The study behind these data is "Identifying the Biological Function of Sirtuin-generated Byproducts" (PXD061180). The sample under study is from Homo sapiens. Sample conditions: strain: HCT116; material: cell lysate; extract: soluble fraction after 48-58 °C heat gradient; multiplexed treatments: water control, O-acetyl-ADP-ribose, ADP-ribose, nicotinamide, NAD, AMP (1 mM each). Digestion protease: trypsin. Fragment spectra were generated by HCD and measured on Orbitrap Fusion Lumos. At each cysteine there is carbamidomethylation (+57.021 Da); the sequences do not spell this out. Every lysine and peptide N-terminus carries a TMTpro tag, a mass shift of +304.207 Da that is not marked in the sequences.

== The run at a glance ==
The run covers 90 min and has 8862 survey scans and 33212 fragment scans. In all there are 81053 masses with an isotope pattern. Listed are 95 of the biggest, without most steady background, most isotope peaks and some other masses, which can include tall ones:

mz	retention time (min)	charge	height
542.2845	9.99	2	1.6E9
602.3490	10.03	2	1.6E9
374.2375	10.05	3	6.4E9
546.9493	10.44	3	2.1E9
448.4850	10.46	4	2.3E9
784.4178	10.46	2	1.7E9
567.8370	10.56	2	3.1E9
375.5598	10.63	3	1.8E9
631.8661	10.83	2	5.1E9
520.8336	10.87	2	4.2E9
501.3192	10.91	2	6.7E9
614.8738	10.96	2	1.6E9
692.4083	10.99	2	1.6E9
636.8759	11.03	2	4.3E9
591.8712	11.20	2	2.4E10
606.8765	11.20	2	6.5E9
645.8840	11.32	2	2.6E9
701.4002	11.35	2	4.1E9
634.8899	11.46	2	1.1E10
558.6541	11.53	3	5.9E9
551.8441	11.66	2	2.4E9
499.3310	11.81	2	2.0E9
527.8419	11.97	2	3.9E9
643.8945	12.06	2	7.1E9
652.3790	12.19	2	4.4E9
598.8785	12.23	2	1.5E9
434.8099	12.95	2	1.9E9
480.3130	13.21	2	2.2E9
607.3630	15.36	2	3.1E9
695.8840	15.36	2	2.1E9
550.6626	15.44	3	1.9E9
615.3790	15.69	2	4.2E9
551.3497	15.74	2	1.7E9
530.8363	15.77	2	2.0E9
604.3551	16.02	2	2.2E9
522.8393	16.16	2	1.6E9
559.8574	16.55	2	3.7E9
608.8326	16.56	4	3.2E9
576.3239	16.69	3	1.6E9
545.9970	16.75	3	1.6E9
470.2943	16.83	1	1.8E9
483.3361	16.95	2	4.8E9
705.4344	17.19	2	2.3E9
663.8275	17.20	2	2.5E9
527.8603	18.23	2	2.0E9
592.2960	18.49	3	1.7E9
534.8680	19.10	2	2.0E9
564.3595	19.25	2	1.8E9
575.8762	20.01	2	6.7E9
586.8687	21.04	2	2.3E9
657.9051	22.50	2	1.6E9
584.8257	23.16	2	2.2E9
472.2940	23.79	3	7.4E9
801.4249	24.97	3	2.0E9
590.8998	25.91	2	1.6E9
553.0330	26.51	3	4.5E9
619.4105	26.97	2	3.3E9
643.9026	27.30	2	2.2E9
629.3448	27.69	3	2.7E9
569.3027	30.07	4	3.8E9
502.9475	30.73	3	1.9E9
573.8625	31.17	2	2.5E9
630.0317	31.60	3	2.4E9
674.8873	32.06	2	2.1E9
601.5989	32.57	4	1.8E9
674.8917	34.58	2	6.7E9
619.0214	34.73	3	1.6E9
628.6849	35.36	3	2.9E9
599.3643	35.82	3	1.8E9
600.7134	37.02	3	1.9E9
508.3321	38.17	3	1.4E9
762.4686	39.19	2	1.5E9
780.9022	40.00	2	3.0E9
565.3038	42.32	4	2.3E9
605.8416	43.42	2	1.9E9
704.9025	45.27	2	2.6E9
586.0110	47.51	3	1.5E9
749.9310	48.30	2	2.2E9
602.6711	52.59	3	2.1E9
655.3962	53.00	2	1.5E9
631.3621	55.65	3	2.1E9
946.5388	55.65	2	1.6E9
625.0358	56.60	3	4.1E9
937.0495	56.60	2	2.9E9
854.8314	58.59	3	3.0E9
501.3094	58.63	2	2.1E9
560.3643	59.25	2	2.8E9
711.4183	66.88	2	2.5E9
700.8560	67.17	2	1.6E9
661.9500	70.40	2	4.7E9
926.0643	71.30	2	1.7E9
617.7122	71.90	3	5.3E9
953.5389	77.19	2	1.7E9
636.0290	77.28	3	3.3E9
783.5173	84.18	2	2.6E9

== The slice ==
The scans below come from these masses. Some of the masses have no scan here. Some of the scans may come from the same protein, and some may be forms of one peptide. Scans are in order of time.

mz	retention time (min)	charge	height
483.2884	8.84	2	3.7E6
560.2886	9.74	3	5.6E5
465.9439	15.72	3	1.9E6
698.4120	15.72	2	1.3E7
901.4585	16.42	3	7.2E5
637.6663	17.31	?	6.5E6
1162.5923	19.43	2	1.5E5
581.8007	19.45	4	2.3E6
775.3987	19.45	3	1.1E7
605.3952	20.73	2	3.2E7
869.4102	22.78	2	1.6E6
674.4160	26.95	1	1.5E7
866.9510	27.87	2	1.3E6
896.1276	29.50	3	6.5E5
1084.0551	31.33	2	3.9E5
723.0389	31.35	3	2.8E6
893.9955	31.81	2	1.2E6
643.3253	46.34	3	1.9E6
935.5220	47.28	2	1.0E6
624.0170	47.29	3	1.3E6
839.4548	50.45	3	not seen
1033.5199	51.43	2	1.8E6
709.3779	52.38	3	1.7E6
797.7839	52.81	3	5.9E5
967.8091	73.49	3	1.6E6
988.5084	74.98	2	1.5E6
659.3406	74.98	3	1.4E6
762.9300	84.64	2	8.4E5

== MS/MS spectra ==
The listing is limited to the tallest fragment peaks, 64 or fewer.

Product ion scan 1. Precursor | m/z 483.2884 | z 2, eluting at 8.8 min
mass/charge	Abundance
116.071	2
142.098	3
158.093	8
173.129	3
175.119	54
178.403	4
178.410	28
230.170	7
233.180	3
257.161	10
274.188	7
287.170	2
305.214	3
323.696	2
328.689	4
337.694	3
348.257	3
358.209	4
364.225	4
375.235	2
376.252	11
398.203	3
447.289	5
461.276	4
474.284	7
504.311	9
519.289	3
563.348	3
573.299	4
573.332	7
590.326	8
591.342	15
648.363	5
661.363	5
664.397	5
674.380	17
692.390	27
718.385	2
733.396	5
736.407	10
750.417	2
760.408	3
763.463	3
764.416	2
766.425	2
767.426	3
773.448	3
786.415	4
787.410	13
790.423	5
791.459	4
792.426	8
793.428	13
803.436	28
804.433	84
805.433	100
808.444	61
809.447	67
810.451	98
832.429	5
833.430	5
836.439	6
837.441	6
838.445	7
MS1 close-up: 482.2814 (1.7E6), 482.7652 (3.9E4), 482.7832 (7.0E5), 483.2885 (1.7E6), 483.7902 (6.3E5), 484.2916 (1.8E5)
Assignments: 175.119 (y1+) | 274.188 (y2+) | 375.235 (y3+) | 519.289 (y5+) | 590.326 (y6+) | 376.252 (b1+) | 447.289 (b2+) | 504.311 (b3+) | 591.342 (b4+) | 692.390 (b5+) | 791.459 (b6+) | 158.093 (y1-NH3+) | 257.161 (y2-NH3+) | 358.209 (y3-NH3+) | 573.299 (y6-NH3+) | 573.332 (b4-H2O+) | 674.380 (b5-H2O+) | 773.448 (b6-H2O+) | 348.257 (a1+) | 563.348 (a4+) | 664.397 (a5+) | 763.463 (a6+) | 474.284 (prec-H2O++) | 305.214 (intact tag)
Possible peptides: {"AAGSTVR": 0.99}

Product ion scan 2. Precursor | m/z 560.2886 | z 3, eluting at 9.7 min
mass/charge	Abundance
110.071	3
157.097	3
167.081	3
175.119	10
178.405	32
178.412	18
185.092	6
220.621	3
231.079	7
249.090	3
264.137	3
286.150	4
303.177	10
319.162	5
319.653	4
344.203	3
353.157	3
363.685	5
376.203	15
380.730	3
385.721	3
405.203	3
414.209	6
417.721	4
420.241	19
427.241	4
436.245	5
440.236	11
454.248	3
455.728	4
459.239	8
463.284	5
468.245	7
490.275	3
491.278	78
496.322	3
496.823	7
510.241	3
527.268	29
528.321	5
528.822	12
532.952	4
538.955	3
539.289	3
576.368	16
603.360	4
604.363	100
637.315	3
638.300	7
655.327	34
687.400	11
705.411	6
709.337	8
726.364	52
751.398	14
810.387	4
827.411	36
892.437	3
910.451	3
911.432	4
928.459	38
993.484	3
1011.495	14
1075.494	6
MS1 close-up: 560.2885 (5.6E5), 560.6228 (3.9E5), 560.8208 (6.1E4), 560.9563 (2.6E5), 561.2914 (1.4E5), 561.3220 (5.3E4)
Assignments: 175.119 (y1+) | 303.177 (y2+) | 440.236 (y3+) | 220.621 (y3++) | 527.268 (y4+) | 264.137 (y4++) | 655.327 (y5+) | 726.364 (y6+) | 363.685 (y6++) | 827.411 (y7+) | 414.209 (y7++) | 928.459 (y8+) | 1075.494 (y9+) | 420.241 (b1+) | 491.278 (b2+) | 604.363 (b3+) | 751.398 (b4+) | 286.150 (y2-NH3+) | 510.241 (y4-NH3+) | 637.315 (y5-H2O+) | 638.300 (y5-NH3+) | 319.162 (y5-H2O++) | 319.653 (y5-NH3++) | 709.337 (y6-NH3+) | 810.387 (y7-NH3+) | 405.203 (y7-H2O++) | 910.451 (y8-H2O+) | 911.432 (y8-NH3+) | 455.728 (y8-H2O++) | 1011.495 (y9-CH4SO+) | 687.400 (b4-CH4SO+) | 463.284 (a2+) | 576.368 (a3+) | 538.955 (prec-CH4SO+++) | 231.079 (int(M(ox)T-H2O)) | 249.090 (int(M(ox)T)) | 353.157 (int(QSH)) | 110.071 (imm. H) | 539.289 (prec-CH4SO+++ isotope)
Possible peptides: {"DAIM(ox)TTAQSHQR": 0.99}

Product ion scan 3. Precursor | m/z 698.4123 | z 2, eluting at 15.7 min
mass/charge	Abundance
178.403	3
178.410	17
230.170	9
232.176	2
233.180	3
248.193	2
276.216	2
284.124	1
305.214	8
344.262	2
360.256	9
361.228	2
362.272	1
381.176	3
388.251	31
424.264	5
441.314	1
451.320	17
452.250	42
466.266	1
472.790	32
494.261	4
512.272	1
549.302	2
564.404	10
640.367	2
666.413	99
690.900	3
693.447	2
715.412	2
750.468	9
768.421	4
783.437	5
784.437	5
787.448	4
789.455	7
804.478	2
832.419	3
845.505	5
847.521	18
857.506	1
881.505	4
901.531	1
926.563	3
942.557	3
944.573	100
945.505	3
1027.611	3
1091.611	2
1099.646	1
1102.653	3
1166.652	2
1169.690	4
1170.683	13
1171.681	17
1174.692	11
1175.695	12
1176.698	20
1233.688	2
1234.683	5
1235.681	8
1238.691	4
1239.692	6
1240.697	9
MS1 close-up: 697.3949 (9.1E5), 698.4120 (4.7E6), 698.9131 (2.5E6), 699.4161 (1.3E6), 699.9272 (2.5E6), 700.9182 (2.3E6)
Assignments: 451.320 (y1+) | 564.404 (y2+) | 693.447 (y3+) | 750.468 (y4+) | 847.521 (y5+) | 424.264 (y5++) | 944.573 (y6+) | 472.790 (y6++) | 452.250 (b1+) | 549.302 (b2+) | 832.419 (b5+) | 945.505 (b6+) | 926.563 (y6-H2O+) | 768.421 (b5-CH4SO+) | 881.505 (b6-CH4SO+) | 666.413 (prec-CH4SO++) | 284.124 (int(PGE)) | 381.176 (int(PPGE)) | 494.261 (int(PPGEI)) | 305.214 (intact tag)
Possible peptides: {"M(ox)PPGEIK": 0.99}

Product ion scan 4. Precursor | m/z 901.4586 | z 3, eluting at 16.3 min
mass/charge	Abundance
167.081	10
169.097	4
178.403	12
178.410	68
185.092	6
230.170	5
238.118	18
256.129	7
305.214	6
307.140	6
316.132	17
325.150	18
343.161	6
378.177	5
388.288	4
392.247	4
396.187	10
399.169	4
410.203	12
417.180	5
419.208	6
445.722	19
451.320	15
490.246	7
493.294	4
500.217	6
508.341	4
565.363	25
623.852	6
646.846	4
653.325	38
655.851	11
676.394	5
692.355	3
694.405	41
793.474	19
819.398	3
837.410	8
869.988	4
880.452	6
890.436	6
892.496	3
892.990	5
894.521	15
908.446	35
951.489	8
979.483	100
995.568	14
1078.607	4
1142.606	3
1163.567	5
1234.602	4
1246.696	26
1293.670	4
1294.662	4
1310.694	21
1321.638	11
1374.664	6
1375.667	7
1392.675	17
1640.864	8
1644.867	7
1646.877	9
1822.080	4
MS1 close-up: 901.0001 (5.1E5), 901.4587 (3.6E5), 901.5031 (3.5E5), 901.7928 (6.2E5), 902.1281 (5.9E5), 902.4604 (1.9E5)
Assignments: 451.320 (y1+) | 565.363 (y2+) | 694.405 (y3+) | 793.474 (y4+) | 894.521 (y5+) | 995.568 (y6+) | 1142.606 (y7+) | 1310.694 (y9+) | 655.851 (y9++) | 392.247 (b1+) | 493.294 (b2+) | 653.325 (b3+) | 837.410 (b5+) | 908.446 (b6+) | 979.483 (b7+) | 1163.567 (b9+) | 1234.602 (b10+) | 1321.638 (b11+) | 1392.675 (b12+) | 676.394 (y3-H2O+) | 1078.607 (y7-CH4SO+) | 1246.696 (y9-CH4SO+) | 1293.670 (y9-NH3+) | 623.852 (y9-CH4SO++) | 646.846 (y9-H2O++) | 819.398 (b5-H2O+) | 890.436 (b6-H2O+) | 1374.664 (b12-H2O+) | 880.452 (a6+) | 951.489 (a7+) | 167.081 (int(PS-H2O)) | 169.097 (int(AP)) | 185.092 (int(PS)) | 238.118 (int(PSA-H2O)) | 256.129 (int(PSA)) | 316.132 (int(PAM(ox))) | 325.150 (int(VEN-H2O)) | 343.161 (int(VEN)) | 417.180 (int(PAM(ox)T)) | 305.214 (intact tag) | 1294.662 (y9-NH3+ isotope) | 1375.667 (b12-H2O+ isotope)
Possible peptides: {"STCPSAAPSASAPAM(ox)TTVENK": 0.99}

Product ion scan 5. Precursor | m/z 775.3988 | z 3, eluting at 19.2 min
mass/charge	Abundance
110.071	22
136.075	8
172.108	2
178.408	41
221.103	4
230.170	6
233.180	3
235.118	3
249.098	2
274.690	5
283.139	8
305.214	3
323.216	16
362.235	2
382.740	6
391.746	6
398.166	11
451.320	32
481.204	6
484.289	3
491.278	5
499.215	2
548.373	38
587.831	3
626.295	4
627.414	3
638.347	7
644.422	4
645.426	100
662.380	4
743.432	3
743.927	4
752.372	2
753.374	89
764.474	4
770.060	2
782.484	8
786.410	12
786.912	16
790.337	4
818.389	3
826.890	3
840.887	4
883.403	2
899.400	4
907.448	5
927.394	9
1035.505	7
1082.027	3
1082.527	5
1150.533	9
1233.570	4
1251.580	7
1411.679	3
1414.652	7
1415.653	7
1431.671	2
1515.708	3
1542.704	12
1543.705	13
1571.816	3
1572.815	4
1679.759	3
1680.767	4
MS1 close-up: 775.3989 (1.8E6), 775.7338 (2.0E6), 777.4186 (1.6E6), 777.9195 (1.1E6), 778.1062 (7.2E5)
Assignments: 451.320 (y1+) | 548.373 (y2+) | 274.690 (y2++) | 645.426 (y3+) | 323.216 (y3++) | 782.484 (y4+) | 391.746 (y4++) | 587.831 (y7++) | 1571.816 (y11+) | 786.410 (y11++) | 362.235 (b1+) | 491.278 (b2+) | 638.347 (b3+) | 753.374 (b4+) | 907.448 (b6+) | 1035.505 (b7+) | 1150.533 (b8+) | 1251.580 (b9+) | 1414.652 (b10+) | 1542.704 (b11+) | 1679.759 (b12+) | 627.414 (y3-H2O+) | 764.474 (y4-H2O+) | 1233.570 (b9-H2O+) | 235.118 (int(HP)) | 283.139 (int(PGQ)) | 398.166 (int(DPGQ)) | 499.215 (int(PGQDT)) | 110.071 (imm. H) | 136.075 (imm. Y) | 305.214 (intact tag) | 786.912 (y11++ isotope) | 1415.653 (b10+ isotope) | 1543.705 (b11+ isotope) | 1572.815 (y11+ isotope) | 1680.767 (b12+ isotope)
Possible peptides: {"GEFDPGQDTYQHPPK": 0.99}

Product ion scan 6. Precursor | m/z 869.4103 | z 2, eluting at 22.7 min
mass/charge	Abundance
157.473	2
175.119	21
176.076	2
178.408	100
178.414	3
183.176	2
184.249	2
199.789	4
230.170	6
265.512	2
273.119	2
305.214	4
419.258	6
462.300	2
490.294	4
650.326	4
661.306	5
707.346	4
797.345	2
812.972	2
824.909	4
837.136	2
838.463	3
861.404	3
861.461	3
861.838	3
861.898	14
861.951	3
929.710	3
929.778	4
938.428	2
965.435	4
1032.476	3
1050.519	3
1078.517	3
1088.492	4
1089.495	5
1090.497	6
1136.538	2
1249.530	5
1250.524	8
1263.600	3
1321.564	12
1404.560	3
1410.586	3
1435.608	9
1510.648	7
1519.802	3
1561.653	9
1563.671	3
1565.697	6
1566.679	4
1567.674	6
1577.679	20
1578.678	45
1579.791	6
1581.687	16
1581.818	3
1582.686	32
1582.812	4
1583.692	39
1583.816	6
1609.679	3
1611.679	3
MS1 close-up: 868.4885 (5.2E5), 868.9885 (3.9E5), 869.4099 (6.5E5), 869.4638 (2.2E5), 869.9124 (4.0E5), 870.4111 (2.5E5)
Assignments: 175.119 (y1+) | 661.306 (y5+) | 1088.492 (y9+) | 419.258 (b1+) | 490.294 (b2+) | 650.326 (b3+) | 707.346 (b4+) | 273.119 (y2-NH3+) | 462.300 (a2+) | 305.214 (intact tag) | 1089.495 (y9+ isotope) | 1090.497 (y9+ 2nd isotope)
Possible peptides: {"NACGPCIGQWDR": 0.80}

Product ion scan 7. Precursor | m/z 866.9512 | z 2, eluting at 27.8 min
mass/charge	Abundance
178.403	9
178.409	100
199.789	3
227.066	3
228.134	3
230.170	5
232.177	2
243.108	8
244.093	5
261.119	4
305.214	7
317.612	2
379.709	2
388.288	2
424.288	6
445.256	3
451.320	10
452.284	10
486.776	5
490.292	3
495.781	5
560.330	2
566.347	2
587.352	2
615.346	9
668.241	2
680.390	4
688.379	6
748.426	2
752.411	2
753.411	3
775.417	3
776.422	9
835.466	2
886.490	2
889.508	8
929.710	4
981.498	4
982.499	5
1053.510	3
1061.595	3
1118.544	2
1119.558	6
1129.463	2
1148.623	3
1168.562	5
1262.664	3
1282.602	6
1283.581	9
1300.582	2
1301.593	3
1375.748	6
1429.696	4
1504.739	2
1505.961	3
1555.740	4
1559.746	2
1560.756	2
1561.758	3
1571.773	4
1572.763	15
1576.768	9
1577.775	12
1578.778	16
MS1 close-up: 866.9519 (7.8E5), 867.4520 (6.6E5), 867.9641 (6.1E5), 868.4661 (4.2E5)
Assignments: 451.320 (y1+) | 566.347 (y2+) | 680.390 (y3+) | 981.498 (y5+) | 1118.544 (y6+) | 452.284 (b1+) | 615.346 (b2+) | 752.411 (b3+) | 1053.510 (b5+) | 424.288 (a1+) | 587.352 (a2+) | 305.214 (intact tag) | 982.499 (y5+ isotope)
Possible peptides: {"FYHDWNDK": 0.99}

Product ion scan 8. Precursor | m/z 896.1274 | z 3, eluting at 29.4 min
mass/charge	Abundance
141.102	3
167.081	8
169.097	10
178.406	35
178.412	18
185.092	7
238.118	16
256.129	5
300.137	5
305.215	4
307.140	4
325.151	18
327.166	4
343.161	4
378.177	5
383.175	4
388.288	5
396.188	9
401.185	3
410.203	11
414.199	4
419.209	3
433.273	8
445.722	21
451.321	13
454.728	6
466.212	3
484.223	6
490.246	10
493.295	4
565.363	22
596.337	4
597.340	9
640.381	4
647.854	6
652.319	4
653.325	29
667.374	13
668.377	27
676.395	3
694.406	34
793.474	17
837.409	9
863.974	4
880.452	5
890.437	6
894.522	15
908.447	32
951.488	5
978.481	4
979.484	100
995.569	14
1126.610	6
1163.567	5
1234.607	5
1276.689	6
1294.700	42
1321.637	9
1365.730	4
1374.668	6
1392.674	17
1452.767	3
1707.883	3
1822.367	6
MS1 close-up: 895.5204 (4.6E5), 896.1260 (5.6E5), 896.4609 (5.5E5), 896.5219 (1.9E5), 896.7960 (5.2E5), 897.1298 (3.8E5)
Against scan 4, this peptide measures about 15.99 Da lighter. The peaks in common include scan 4's b11+, b12+, y1+, y2+, y3+, y4+, y5+ and y6+. Moved by the same mass, divided by the ion's charge: scan 4's y7+ to 1126.610, y9+ to 1294.700, y9++ to 647.854.
Assignments: 451.321 (y1+) | 565.363 (y2+) | 694.406 (y3+) | 793.474 (y4+) | 894.522 (y5+) | 995.569 (y6+) | 1126.610 (y7+) | 1294.700 (y9+) | 647.854 (y9++) | 1365.730 (y10+) | 1452.767 (y11+) | 1707.883 (y14+) | 493.295 (b2+) | 653.325 (b3+) | 837.409 (b5+) | 908.447 (b6+) | 979.484 (b7+) | 1163.567 (b9+) | 1234.607 (b10+) | 1321.637 (b11+) | 1392.674 (b12+) | 676.395 (y3-H2O+) | 1276.689 (y9-H2O+) | 1374.668 (b12-H2O+) | 880.452 (a6+) | 951.488 (a7+) | 141.102 (int(AP-CO)) | 167.081 (int(PS-H2O)) | 169.097 (int(AP)) | 185.092 (int(PS)) | 238.118 (int(PSA-H2O)) | 256.129 (int(PSA)) | 300.137 (int(PAM)) | 325.151 (int(VEN-H2O)) | 327.166 (int(PSAA)) | 343.161 (int(VEN)) | 401.185 (int(PAMT)) | 414.199 (int(PSASA)) | 305.215 (intact tag)
Possible peptides: {"STCPSAAPSASAPAMTTVENK": 0.99}

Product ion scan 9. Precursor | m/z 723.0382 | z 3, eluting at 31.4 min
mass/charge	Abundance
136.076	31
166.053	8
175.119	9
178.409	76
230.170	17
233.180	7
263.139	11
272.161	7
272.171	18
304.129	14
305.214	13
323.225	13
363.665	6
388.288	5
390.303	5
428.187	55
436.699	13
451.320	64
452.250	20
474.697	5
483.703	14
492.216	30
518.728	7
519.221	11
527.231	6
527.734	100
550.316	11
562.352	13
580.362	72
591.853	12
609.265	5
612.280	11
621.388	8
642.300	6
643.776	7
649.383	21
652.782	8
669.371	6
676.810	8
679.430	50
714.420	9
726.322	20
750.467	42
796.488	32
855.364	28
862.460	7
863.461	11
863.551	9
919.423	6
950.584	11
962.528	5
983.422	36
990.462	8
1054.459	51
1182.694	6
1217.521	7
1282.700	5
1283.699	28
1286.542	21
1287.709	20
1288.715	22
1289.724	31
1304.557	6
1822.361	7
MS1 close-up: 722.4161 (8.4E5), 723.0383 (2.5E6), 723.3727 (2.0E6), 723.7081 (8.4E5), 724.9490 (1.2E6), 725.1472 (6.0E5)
Assignments: 451.320 (y1+) | 580.362 (y2+) | 679.430 (y3+) | 750.467 (y4+) | 863.551 (y5+) | 950.584 (y6+) | 452.250 (b1+) | 612.280 (b2+) | 726.322 (b3+) | 855.364 (b4+) | 983.422 (b5+) | 1054.459 (b6+) | 1217.521 (b7+) | 1304.557 (b8+) | 562.352 (y2-H2O+) | 919.423 (b5-CH4SO+) | 990.462 (b6-CH4SO+) | 1286.542 (b8-H2O+) | 272.161 (int(SLA)) | 136.076 (imm. Y) | 305.214 (intact tag)
Possible peptides: {"M(ox)CNEQAYSLAVEK": 0.99}

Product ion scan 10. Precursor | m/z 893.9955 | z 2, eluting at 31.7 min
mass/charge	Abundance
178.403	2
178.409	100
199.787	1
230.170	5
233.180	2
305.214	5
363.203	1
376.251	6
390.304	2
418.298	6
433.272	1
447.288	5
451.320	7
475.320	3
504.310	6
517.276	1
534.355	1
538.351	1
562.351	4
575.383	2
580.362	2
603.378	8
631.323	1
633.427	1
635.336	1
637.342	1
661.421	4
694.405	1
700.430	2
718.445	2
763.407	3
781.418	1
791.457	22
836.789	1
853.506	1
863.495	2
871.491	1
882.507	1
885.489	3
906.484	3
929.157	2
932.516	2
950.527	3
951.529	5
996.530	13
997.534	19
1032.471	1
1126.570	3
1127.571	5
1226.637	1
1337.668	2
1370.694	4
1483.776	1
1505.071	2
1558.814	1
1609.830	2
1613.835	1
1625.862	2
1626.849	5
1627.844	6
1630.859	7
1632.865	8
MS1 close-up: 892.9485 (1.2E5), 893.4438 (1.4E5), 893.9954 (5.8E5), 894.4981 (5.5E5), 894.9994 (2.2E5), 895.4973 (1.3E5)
Assignments: 451.320 (y1+) | 580.362 (y2+) | 694.405 (y3+) | 791.457 (y4+) | 906.484 (y5+) | 1126.570 (y7+) | 418.298 (b1+) | 475.320 (b2+) | 562.351 (b3+) | 661.421 (b4+) | 718.445 (b5+) | 996.530 (b7+) | 700.430 (b5-H2O+) | 863.495 (b6-H2O+) | 390.304 (a1+) | 534.355 (a3+) | 633.427 (a4+) | 885.489 (prec-NH3++) | 305.214 (intact tag)
Possible peptides: {"LGSVGYDPNEK": 0.99}

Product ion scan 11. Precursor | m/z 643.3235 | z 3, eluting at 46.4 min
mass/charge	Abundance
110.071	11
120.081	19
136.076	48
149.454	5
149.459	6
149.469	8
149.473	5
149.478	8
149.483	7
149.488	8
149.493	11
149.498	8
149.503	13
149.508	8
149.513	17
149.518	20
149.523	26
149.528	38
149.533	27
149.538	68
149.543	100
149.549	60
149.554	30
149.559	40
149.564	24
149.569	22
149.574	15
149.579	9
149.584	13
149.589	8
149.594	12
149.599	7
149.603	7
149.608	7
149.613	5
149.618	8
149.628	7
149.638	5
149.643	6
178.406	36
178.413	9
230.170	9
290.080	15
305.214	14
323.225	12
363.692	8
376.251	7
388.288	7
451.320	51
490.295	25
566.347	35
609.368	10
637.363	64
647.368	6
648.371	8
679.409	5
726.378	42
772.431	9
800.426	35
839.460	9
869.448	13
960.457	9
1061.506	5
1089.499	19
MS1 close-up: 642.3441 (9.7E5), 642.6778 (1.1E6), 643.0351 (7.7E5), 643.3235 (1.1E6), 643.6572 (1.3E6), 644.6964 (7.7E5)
Assignments: 451.320 (y1+) | 566.347 (y2+) | 726.378 (y3+) | 363.692 (y3++) | 839.460 (y4+) | 376.251 (b1+) | 490.295 (b2+) | 637.363 (b3+) | 800.426 (b4+) | 960.457 (b5+) | 1089.499 (b6+) | 609.368 (a3+) | 772.431 (a4+) | 1061.506 (a6+) | 120.081 (imm. F) | 136.076 (imm. Y) | 305.214 (intact tag)
Possible peptides: {"ANFYCELCDK": 0.99}

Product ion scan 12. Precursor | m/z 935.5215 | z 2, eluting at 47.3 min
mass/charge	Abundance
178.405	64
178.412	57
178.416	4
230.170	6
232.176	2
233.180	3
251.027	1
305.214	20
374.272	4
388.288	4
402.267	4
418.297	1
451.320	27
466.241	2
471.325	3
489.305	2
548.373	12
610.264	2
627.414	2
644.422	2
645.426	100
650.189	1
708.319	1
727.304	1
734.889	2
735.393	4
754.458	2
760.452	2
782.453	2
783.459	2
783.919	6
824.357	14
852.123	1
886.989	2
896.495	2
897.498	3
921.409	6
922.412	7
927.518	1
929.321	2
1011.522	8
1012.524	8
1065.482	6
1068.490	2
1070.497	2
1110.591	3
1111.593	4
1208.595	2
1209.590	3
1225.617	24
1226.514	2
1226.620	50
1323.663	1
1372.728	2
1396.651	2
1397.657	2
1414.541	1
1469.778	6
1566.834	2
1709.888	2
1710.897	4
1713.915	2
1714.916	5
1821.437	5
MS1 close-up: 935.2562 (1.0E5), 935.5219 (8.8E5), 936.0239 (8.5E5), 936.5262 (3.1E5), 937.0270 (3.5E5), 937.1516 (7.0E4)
Assignments: 451.320 (y1+) | 548.373 (y2+) | 645.426 (y3+) | 760.452 (y4+) | 734.889 (y10++) | 402.267 (b1+) | 782.453 (b4+) | 896.495 (b5+) | 1011.522 (b6+) | 1110.591 (b7+) | 1225.617 (b8+) | 627.414 (y3-H2O+) | 1208.595 (b8-NH3+) | 374.272 (a1+) | 471.325 (a2+) | 754.458 (a4+) | 610.264 (int(PPWND)) | 727.304 (int(PWNDVD)) | 305.214 (intact tag) | 897.498 (b5+ isotope) | 1012.524 (b6+ isotope)
Possible peptides: {"PPPWNDVDPPK": 0.99}

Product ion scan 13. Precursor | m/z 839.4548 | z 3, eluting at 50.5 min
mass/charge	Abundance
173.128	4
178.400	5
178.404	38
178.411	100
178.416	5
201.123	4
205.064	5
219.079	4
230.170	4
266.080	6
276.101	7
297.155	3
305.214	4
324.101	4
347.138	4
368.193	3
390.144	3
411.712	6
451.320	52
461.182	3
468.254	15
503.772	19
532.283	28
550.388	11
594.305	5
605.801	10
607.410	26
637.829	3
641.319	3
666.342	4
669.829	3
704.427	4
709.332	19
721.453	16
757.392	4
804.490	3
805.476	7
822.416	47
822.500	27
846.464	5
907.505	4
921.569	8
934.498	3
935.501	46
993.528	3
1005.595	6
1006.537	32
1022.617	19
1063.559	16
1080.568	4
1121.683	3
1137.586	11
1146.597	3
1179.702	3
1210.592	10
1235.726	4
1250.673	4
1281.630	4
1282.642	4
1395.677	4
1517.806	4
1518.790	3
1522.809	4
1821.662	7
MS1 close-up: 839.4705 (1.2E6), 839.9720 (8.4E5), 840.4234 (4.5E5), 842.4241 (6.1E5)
Assignments: 451.320 (y1+) | 550.388 (y2+) | 607.410 (y3+) | 721.453 (y4+) | 822.500 (y5+) | 921.569 (y6+) | 1022.617 (y7+) | 1121.683 (y8+) | 1235.726 (y10+) | 594.305 (b3+) | 709.332 (b4+) | 822.416 (b5+) | 935.501 (b6+) | 1006.537 (b7+) | 1063.559 (b8+) | 1210.592 (b9+) | 1281.630 (b10+) | 1395.677 (b12+) | 704.427 (y4-NH3+) | 804.490 (y5-H2O+) | 805.476 (y5-NH3+) | 1005.595 (y7-NH3+) | 1146.597 (b9-CH4SO+) | 907.505 (a6+) | 173.128 (int(VT-CO)) | 201.123 (int(VT)) | 205.064 (int(GM(ox))) | 219.079 (int(M(ox)A)) | 276.101 (int(AGM(ox))) | 347.138 (int(AGM(ox)A)) | 305.214 (intact tag) | 1282.642 (b10+ isotope)
Possible peptides: {"SSDDLLAGM(ox)AGGVTVTNGVK": 0.99}

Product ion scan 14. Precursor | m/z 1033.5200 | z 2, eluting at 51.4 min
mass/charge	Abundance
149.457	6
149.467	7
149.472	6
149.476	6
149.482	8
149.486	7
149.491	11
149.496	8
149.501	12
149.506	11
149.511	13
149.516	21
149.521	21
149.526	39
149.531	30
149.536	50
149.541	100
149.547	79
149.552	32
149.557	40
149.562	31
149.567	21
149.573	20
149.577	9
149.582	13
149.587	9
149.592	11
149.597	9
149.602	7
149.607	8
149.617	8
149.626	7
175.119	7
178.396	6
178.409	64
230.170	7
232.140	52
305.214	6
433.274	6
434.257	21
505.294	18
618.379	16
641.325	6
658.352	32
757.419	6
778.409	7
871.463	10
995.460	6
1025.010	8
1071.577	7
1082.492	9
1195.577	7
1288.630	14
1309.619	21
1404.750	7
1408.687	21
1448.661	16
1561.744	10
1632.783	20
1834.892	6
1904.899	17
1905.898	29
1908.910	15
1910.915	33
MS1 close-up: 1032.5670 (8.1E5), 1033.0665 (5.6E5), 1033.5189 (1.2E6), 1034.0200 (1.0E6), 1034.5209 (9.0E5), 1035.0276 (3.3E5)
Assignments: 175.119 (y1+) | 232.140 (y2+) | 658.352 (y6+) | 757.419 (y7+) | 871.463 (y8+) | 1071.577 (y10+) | 1288.630 (y12+) | 1448.661 (y13+) | 1561.744 (y14+) | 1632.783 (y15+) | 434.257 (b1+) | 505.294 (b2+) | 618.379 (b3+) | 778.409 (b4+) | 995.460 (b6+) | 1082.492 (b7+) | 1195.577 (b8+) | 1309.619 (b9+) | 1408.687 (b10+) | 1834.892 (b14+) | 641.325 (y6-NH3+) | 1025.010 (prec-NH3++) | 305.214 (intact tag)
Possible peptides: {"EALCGCSINVPTLDGR": 0.95}

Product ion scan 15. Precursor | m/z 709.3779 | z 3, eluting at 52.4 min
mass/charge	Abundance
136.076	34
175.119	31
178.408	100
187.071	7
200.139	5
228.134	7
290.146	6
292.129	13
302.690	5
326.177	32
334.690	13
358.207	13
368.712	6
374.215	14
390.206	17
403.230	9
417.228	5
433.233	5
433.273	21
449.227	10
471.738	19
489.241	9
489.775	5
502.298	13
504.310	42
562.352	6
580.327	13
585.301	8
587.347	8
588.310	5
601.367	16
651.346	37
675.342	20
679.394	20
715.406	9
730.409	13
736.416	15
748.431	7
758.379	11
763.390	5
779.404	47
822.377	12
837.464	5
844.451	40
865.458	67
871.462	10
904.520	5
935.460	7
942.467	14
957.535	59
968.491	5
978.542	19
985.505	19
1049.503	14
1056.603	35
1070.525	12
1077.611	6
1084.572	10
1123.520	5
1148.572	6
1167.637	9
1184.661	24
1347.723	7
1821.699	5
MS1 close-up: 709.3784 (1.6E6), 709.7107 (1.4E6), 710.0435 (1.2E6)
Assignments: 175.119 (y1+) | 290.146 (y2+) | 403.230 (y3+) | 502.298 (y4+) | 601.367 (y5+) | 730.409 (y6+) | 844.451 (y7+) | 957.535 (y8+) | 1056.603 (y9+) | 1184.661 (y10+) | 1347.723 (y11+) | 433.273 (b1+) | 504.310 (b2+) | 651.346 (b3+) | 779.404 (b4+) | 942.467 (b5+) | 1070.525 (b6+) | 1167.637 (y10-NH3+) | 587.347 (b3-CH4SO+) | 715.406 (b4-CH4SO+) | 200.139 (int(QV-CO)) | 228.134 (int(QV)) | 292.129 (int(QY)) | 136.076 (imm. Y)
Possible peptides: {"QAM(ox)QYQVLNEVVIDR": 0.99}

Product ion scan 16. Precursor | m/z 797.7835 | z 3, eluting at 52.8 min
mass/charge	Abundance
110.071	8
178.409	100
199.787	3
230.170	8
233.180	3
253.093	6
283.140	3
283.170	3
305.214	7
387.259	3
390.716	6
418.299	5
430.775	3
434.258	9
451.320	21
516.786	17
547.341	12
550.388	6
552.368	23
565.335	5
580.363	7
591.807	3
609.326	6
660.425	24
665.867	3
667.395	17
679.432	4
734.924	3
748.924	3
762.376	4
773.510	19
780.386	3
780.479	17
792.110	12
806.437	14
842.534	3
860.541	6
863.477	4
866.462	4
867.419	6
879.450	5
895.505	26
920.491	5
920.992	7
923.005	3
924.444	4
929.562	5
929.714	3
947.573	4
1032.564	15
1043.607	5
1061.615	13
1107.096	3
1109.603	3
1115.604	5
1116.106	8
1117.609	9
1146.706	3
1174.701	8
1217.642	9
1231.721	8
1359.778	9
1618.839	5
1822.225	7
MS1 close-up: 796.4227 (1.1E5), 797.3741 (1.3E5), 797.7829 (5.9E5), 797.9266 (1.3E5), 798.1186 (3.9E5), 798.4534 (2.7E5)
Assignments: 451.320 (y1+) | 552.368 (y2+) | 667.395 (y3+) | 780.479 (y4+) | 895.505 (y5+) | 1032.564 (y6+) | 516.786 (y6++) | 1217.642 (y8+) | 609.326 (y8++) | 665.867 (y9++) | 1618.839 (y12+) | 866.462 (y13++) | 923.005 (y14++) | 434.258 (b1+) | 547.341 (b2+) | 660.425 (b3+) | 773.510 (b4+) | 860.541 (b5+) | 947.573 (b6+) | 1061.615 (b7+) | 1174.701 (b8+) | 1231.721 (b9+) | 1359.778 (b10+) | 748.924 (b11++) | 806.437 (b12++) | 920.491 (b14++) | 842.534 (b5-H2O+) | 929.562 (b6-H2O+) | 1043.607 (b7-H2O+) | 1146.706 (a8+) | 792.110 (prec-NH3+++) | 253.093 (int(HD)) | 110.071 (imm. H) | 305.214 (intact tag) | 920.992 (b14++ isotope)
Possible peptides: {"ELILSSNIGQHDLDTK": 0.99}

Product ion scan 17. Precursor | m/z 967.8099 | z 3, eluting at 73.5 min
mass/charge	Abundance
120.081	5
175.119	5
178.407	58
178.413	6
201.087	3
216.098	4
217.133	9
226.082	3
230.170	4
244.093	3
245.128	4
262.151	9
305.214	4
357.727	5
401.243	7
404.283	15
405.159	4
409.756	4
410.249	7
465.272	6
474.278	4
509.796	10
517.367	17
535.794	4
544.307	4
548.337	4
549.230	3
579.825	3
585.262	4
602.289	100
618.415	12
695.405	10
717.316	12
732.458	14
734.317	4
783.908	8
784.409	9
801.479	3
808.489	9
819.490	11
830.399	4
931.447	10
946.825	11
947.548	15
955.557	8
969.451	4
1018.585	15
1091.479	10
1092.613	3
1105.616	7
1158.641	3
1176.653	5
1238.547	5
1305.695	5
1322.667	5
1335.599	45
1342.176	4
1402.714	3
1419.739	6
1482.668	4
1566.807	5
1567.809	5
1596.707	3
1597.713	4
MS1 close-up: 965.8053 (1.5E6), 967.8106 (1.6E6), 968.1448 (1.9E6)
Assignments: 175.119 (y1+) | 262.151 (y2+) | 602.289 (y5+) | 717.316 (y6+) | 830.399 (y7+) | 931.447 (y8+) | 1091.479 (y9+) | 1238.547 (y10+) | 1335.599 (y11+) | 1482.668 (y12+) | 1596.707 (y13+) | 404.283 (b1+) | 517.367 (b2+) | 618.415 (b3+) | 732.458 (b4+) | 819.490 (b5+) | 947.548 (b6+) | 1018.585 (b7+) | 1105.616 (b8+) | 1176.653 (b9+) | 1305.695 (b10+) | 1419.739 (b11+) | 1566.807 (b12+) | 585.262 (y5-NH3+) | 801.479 (b5-H2O+) | 1158.641 (b9-H2O+) | 1402.714 (b11-NH3+) | 201.087 (int(AE)) | 216.098 (int(TN)) | 217.133 (int(FP-CO)) | 226.082 (int(EN-H2O)) | 244.093 (int(EN)) | 245.128 (int(FP)) | 405.159 (int(PFC)) | 734.317 (int(PFCTID)) | 120.081 (imm. F) | 305.214 (intact tag) | 1567.809 (b12+ isotope) | 1597.713 (y13+ isotope)
Possible peptides: {"VLTNSQASAENFPFCTIDPNESR": 0.99}

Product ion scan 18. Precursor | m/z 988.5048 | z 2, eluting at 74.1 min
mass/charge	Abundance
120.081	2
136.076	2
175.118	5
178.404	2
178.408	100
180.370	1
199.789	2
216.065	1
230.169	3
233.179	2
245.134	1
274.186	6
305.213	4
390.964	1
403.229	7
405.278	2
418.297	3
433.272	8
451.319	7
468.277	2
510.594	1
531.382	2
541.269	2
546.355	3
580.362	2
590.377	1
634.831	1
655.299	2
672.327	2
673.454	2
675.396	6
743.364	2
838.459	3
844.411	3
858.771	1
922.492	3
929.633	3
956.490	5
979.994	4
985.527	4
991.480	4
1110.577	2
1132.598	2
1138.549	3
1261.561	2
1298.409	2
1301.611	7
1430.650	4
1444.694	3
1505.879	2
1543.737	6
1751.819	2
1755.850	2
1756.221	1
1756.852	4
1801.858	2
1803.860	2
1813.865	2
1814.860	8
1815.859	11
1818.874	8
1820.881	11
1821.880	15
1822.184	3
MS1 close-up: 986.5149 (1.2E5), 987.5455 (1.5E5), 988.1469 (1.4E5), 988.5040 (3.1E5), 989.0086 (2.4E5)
Assignments: 175.118 (y1+) | 274.186 (y2+) | 403.229 (y3+) | 672.327 (y6+) | 743.364 (y7+) | 844.411 (y8+) | 991.480 (y9+) | 1138.549 (y10+) | 1301.611 (y11+) | 1430.650 (y12+) | 1543.737 (y13+) | 433.272 (b1+) | 546.355 (b2+) | 675.396 (b3+) | 838.459 (b4+) | 985.527 (b5+) | 1132.598 (b6+) | 655.299 (y6-NH3+) | 405.278 (a1+) | 979.994 (prec-NH3++) | 120.081 (imm. F) | 136.076 (imm. Y) | 305.213 (intact tag)
Possible peptides: {"QLEYFFTAGPDEVR": 0.99}

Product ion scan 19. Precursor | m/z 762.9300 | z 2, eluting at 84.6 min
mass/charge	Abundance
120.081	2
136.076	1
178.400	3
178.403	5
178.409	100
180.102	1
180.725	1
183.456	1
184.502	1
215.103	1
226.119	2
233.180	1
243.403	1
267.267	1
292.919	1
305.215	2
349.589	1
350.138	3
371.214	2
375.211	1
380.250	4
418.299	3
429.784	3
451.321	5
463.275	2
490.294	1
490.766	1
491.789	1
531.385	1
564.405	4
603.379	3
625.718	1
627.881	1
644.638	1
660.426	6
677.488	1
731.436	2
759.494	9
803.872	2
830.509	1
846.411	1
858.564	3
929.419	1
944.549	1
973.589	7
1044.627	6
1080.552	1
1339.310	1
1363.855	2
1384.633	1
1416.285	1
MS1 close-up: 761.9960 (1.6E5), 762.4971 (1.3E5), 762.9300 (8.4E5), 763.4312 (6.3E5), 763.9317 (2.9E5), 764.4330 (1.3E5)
Assignments: 418.299 (b1+) | 531.385 (b2+) | 660.426 (b3+) | 759.494 (b4+) | 858.564 (b5+) | 973.589 (b6+) | 1044.627 (b7+) | 350.138 (y3-H2O+) | 305.215 (intact tag)
Possible peptides: {"IIEVVDAIM(ox)TT": 0.99}

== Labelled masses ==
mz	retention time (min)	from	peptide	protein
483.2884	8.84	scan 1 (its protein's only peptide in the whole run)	AAGSTVR	SEC61B (rests on one peptide)
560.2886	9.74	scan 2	DAIM(ox)TTAQSHQR	PFKP
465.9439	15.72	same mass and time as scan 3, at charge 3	M(ox)PPGEIK	NDUFS2
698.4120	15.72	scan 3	M(ox)PPGEIK	NDUFS2
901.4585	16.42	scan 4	STCPSAAPSASAPAM(ox)TTVENK	SPECC1L
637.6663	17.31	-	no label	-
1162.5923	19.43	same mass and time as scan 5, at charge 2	GEFDPGQDTYQHPPK	ACO2
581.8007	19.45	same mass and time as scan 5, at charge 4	GEFDPGQDTYQHPPK	ACO2
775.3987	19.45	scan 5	GEFDPGQDTYQHPPK	ACO2
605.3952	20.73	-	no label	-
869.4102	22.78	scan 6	NACGPCIGQWDR (uncertain)	ACO2, if the peptide is right
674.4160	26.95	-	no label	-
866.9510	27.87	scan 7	FYHDWNDK	OLA1
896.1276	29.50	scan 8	STCPSAAPSASAPAMTTVENK	SPECC1L
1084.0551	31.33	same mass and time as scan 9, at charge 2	M(ox)CNEQAYSLAVEK	NDUFS2
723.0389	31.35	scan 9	M(ox)CNEQAYSLAVEK	NDUFS2
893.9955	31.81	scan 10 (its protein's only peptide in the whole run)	LGSVGYDPNEK	PCCA (rests on one peptide)
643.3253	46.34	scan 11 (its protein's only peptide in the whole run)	ANFYCELCDK	GPATCH8 (or a close relative) (rests on one peptide)
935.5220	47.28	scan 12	PPPWNDVDPPK	NDUFS2
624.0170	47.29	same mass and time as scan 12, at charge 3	PPPWNDVDPPK	NDUFS2
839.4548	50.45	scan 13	SSDDLLAGM(ox)AGGVTVTNGVK	SPECC1L
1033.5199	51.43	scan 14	EALCGCSINVPTLDGR	DNAJB4
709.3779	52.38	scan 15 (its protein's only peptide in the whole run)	QAM(ox)QYQVLNEVVIDR	NADK (rests on one peptide)
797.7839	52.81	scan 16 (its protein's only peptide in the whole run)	ELILSSNIGQHDLDTK	MTIF3 (rests on one peptide)
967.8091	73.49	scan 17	VLTNSQASAENFPFCTIDPNESR	OLA1
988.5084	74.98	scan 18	QLEYFFTAGPDEVR	OLA1
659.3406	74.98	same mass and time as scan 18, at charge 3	QLEYFFTAGPDEVR	OLA1
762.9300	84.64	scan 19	IIEVVDAIM(ox)TT	PFKP

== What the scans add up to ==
- Scans 2 and 19: 2 peptides of ATP-dependent 6-phosphofructokinase, platelet type (PFKP, Q01813). These scans cover residues 194-210 of its 784 residues.
- Scans 3, 9 and 12: 3 peptides of NADH dehydrogenase [ubiquinone] iron-sulfur protein 2, mitochondrial (NDUFS2, O75306). These scans cover residues 63-73, 145-157 and 351-357 of its 463 residues.
- Scans 4, 8 and 13: 2 peptides of Cytospin-A (SPECC1L, Q69YQ0). These scans cover residues 54-73 and 77-97 of its 1117 residues.
- Scans 7, 17 and 18: 3 peptides of Obg-like ATPase 1 (OLA1, Q9NTK5). These scans cover residues 41-63, 202-209 and 304-317 of its 396 residues.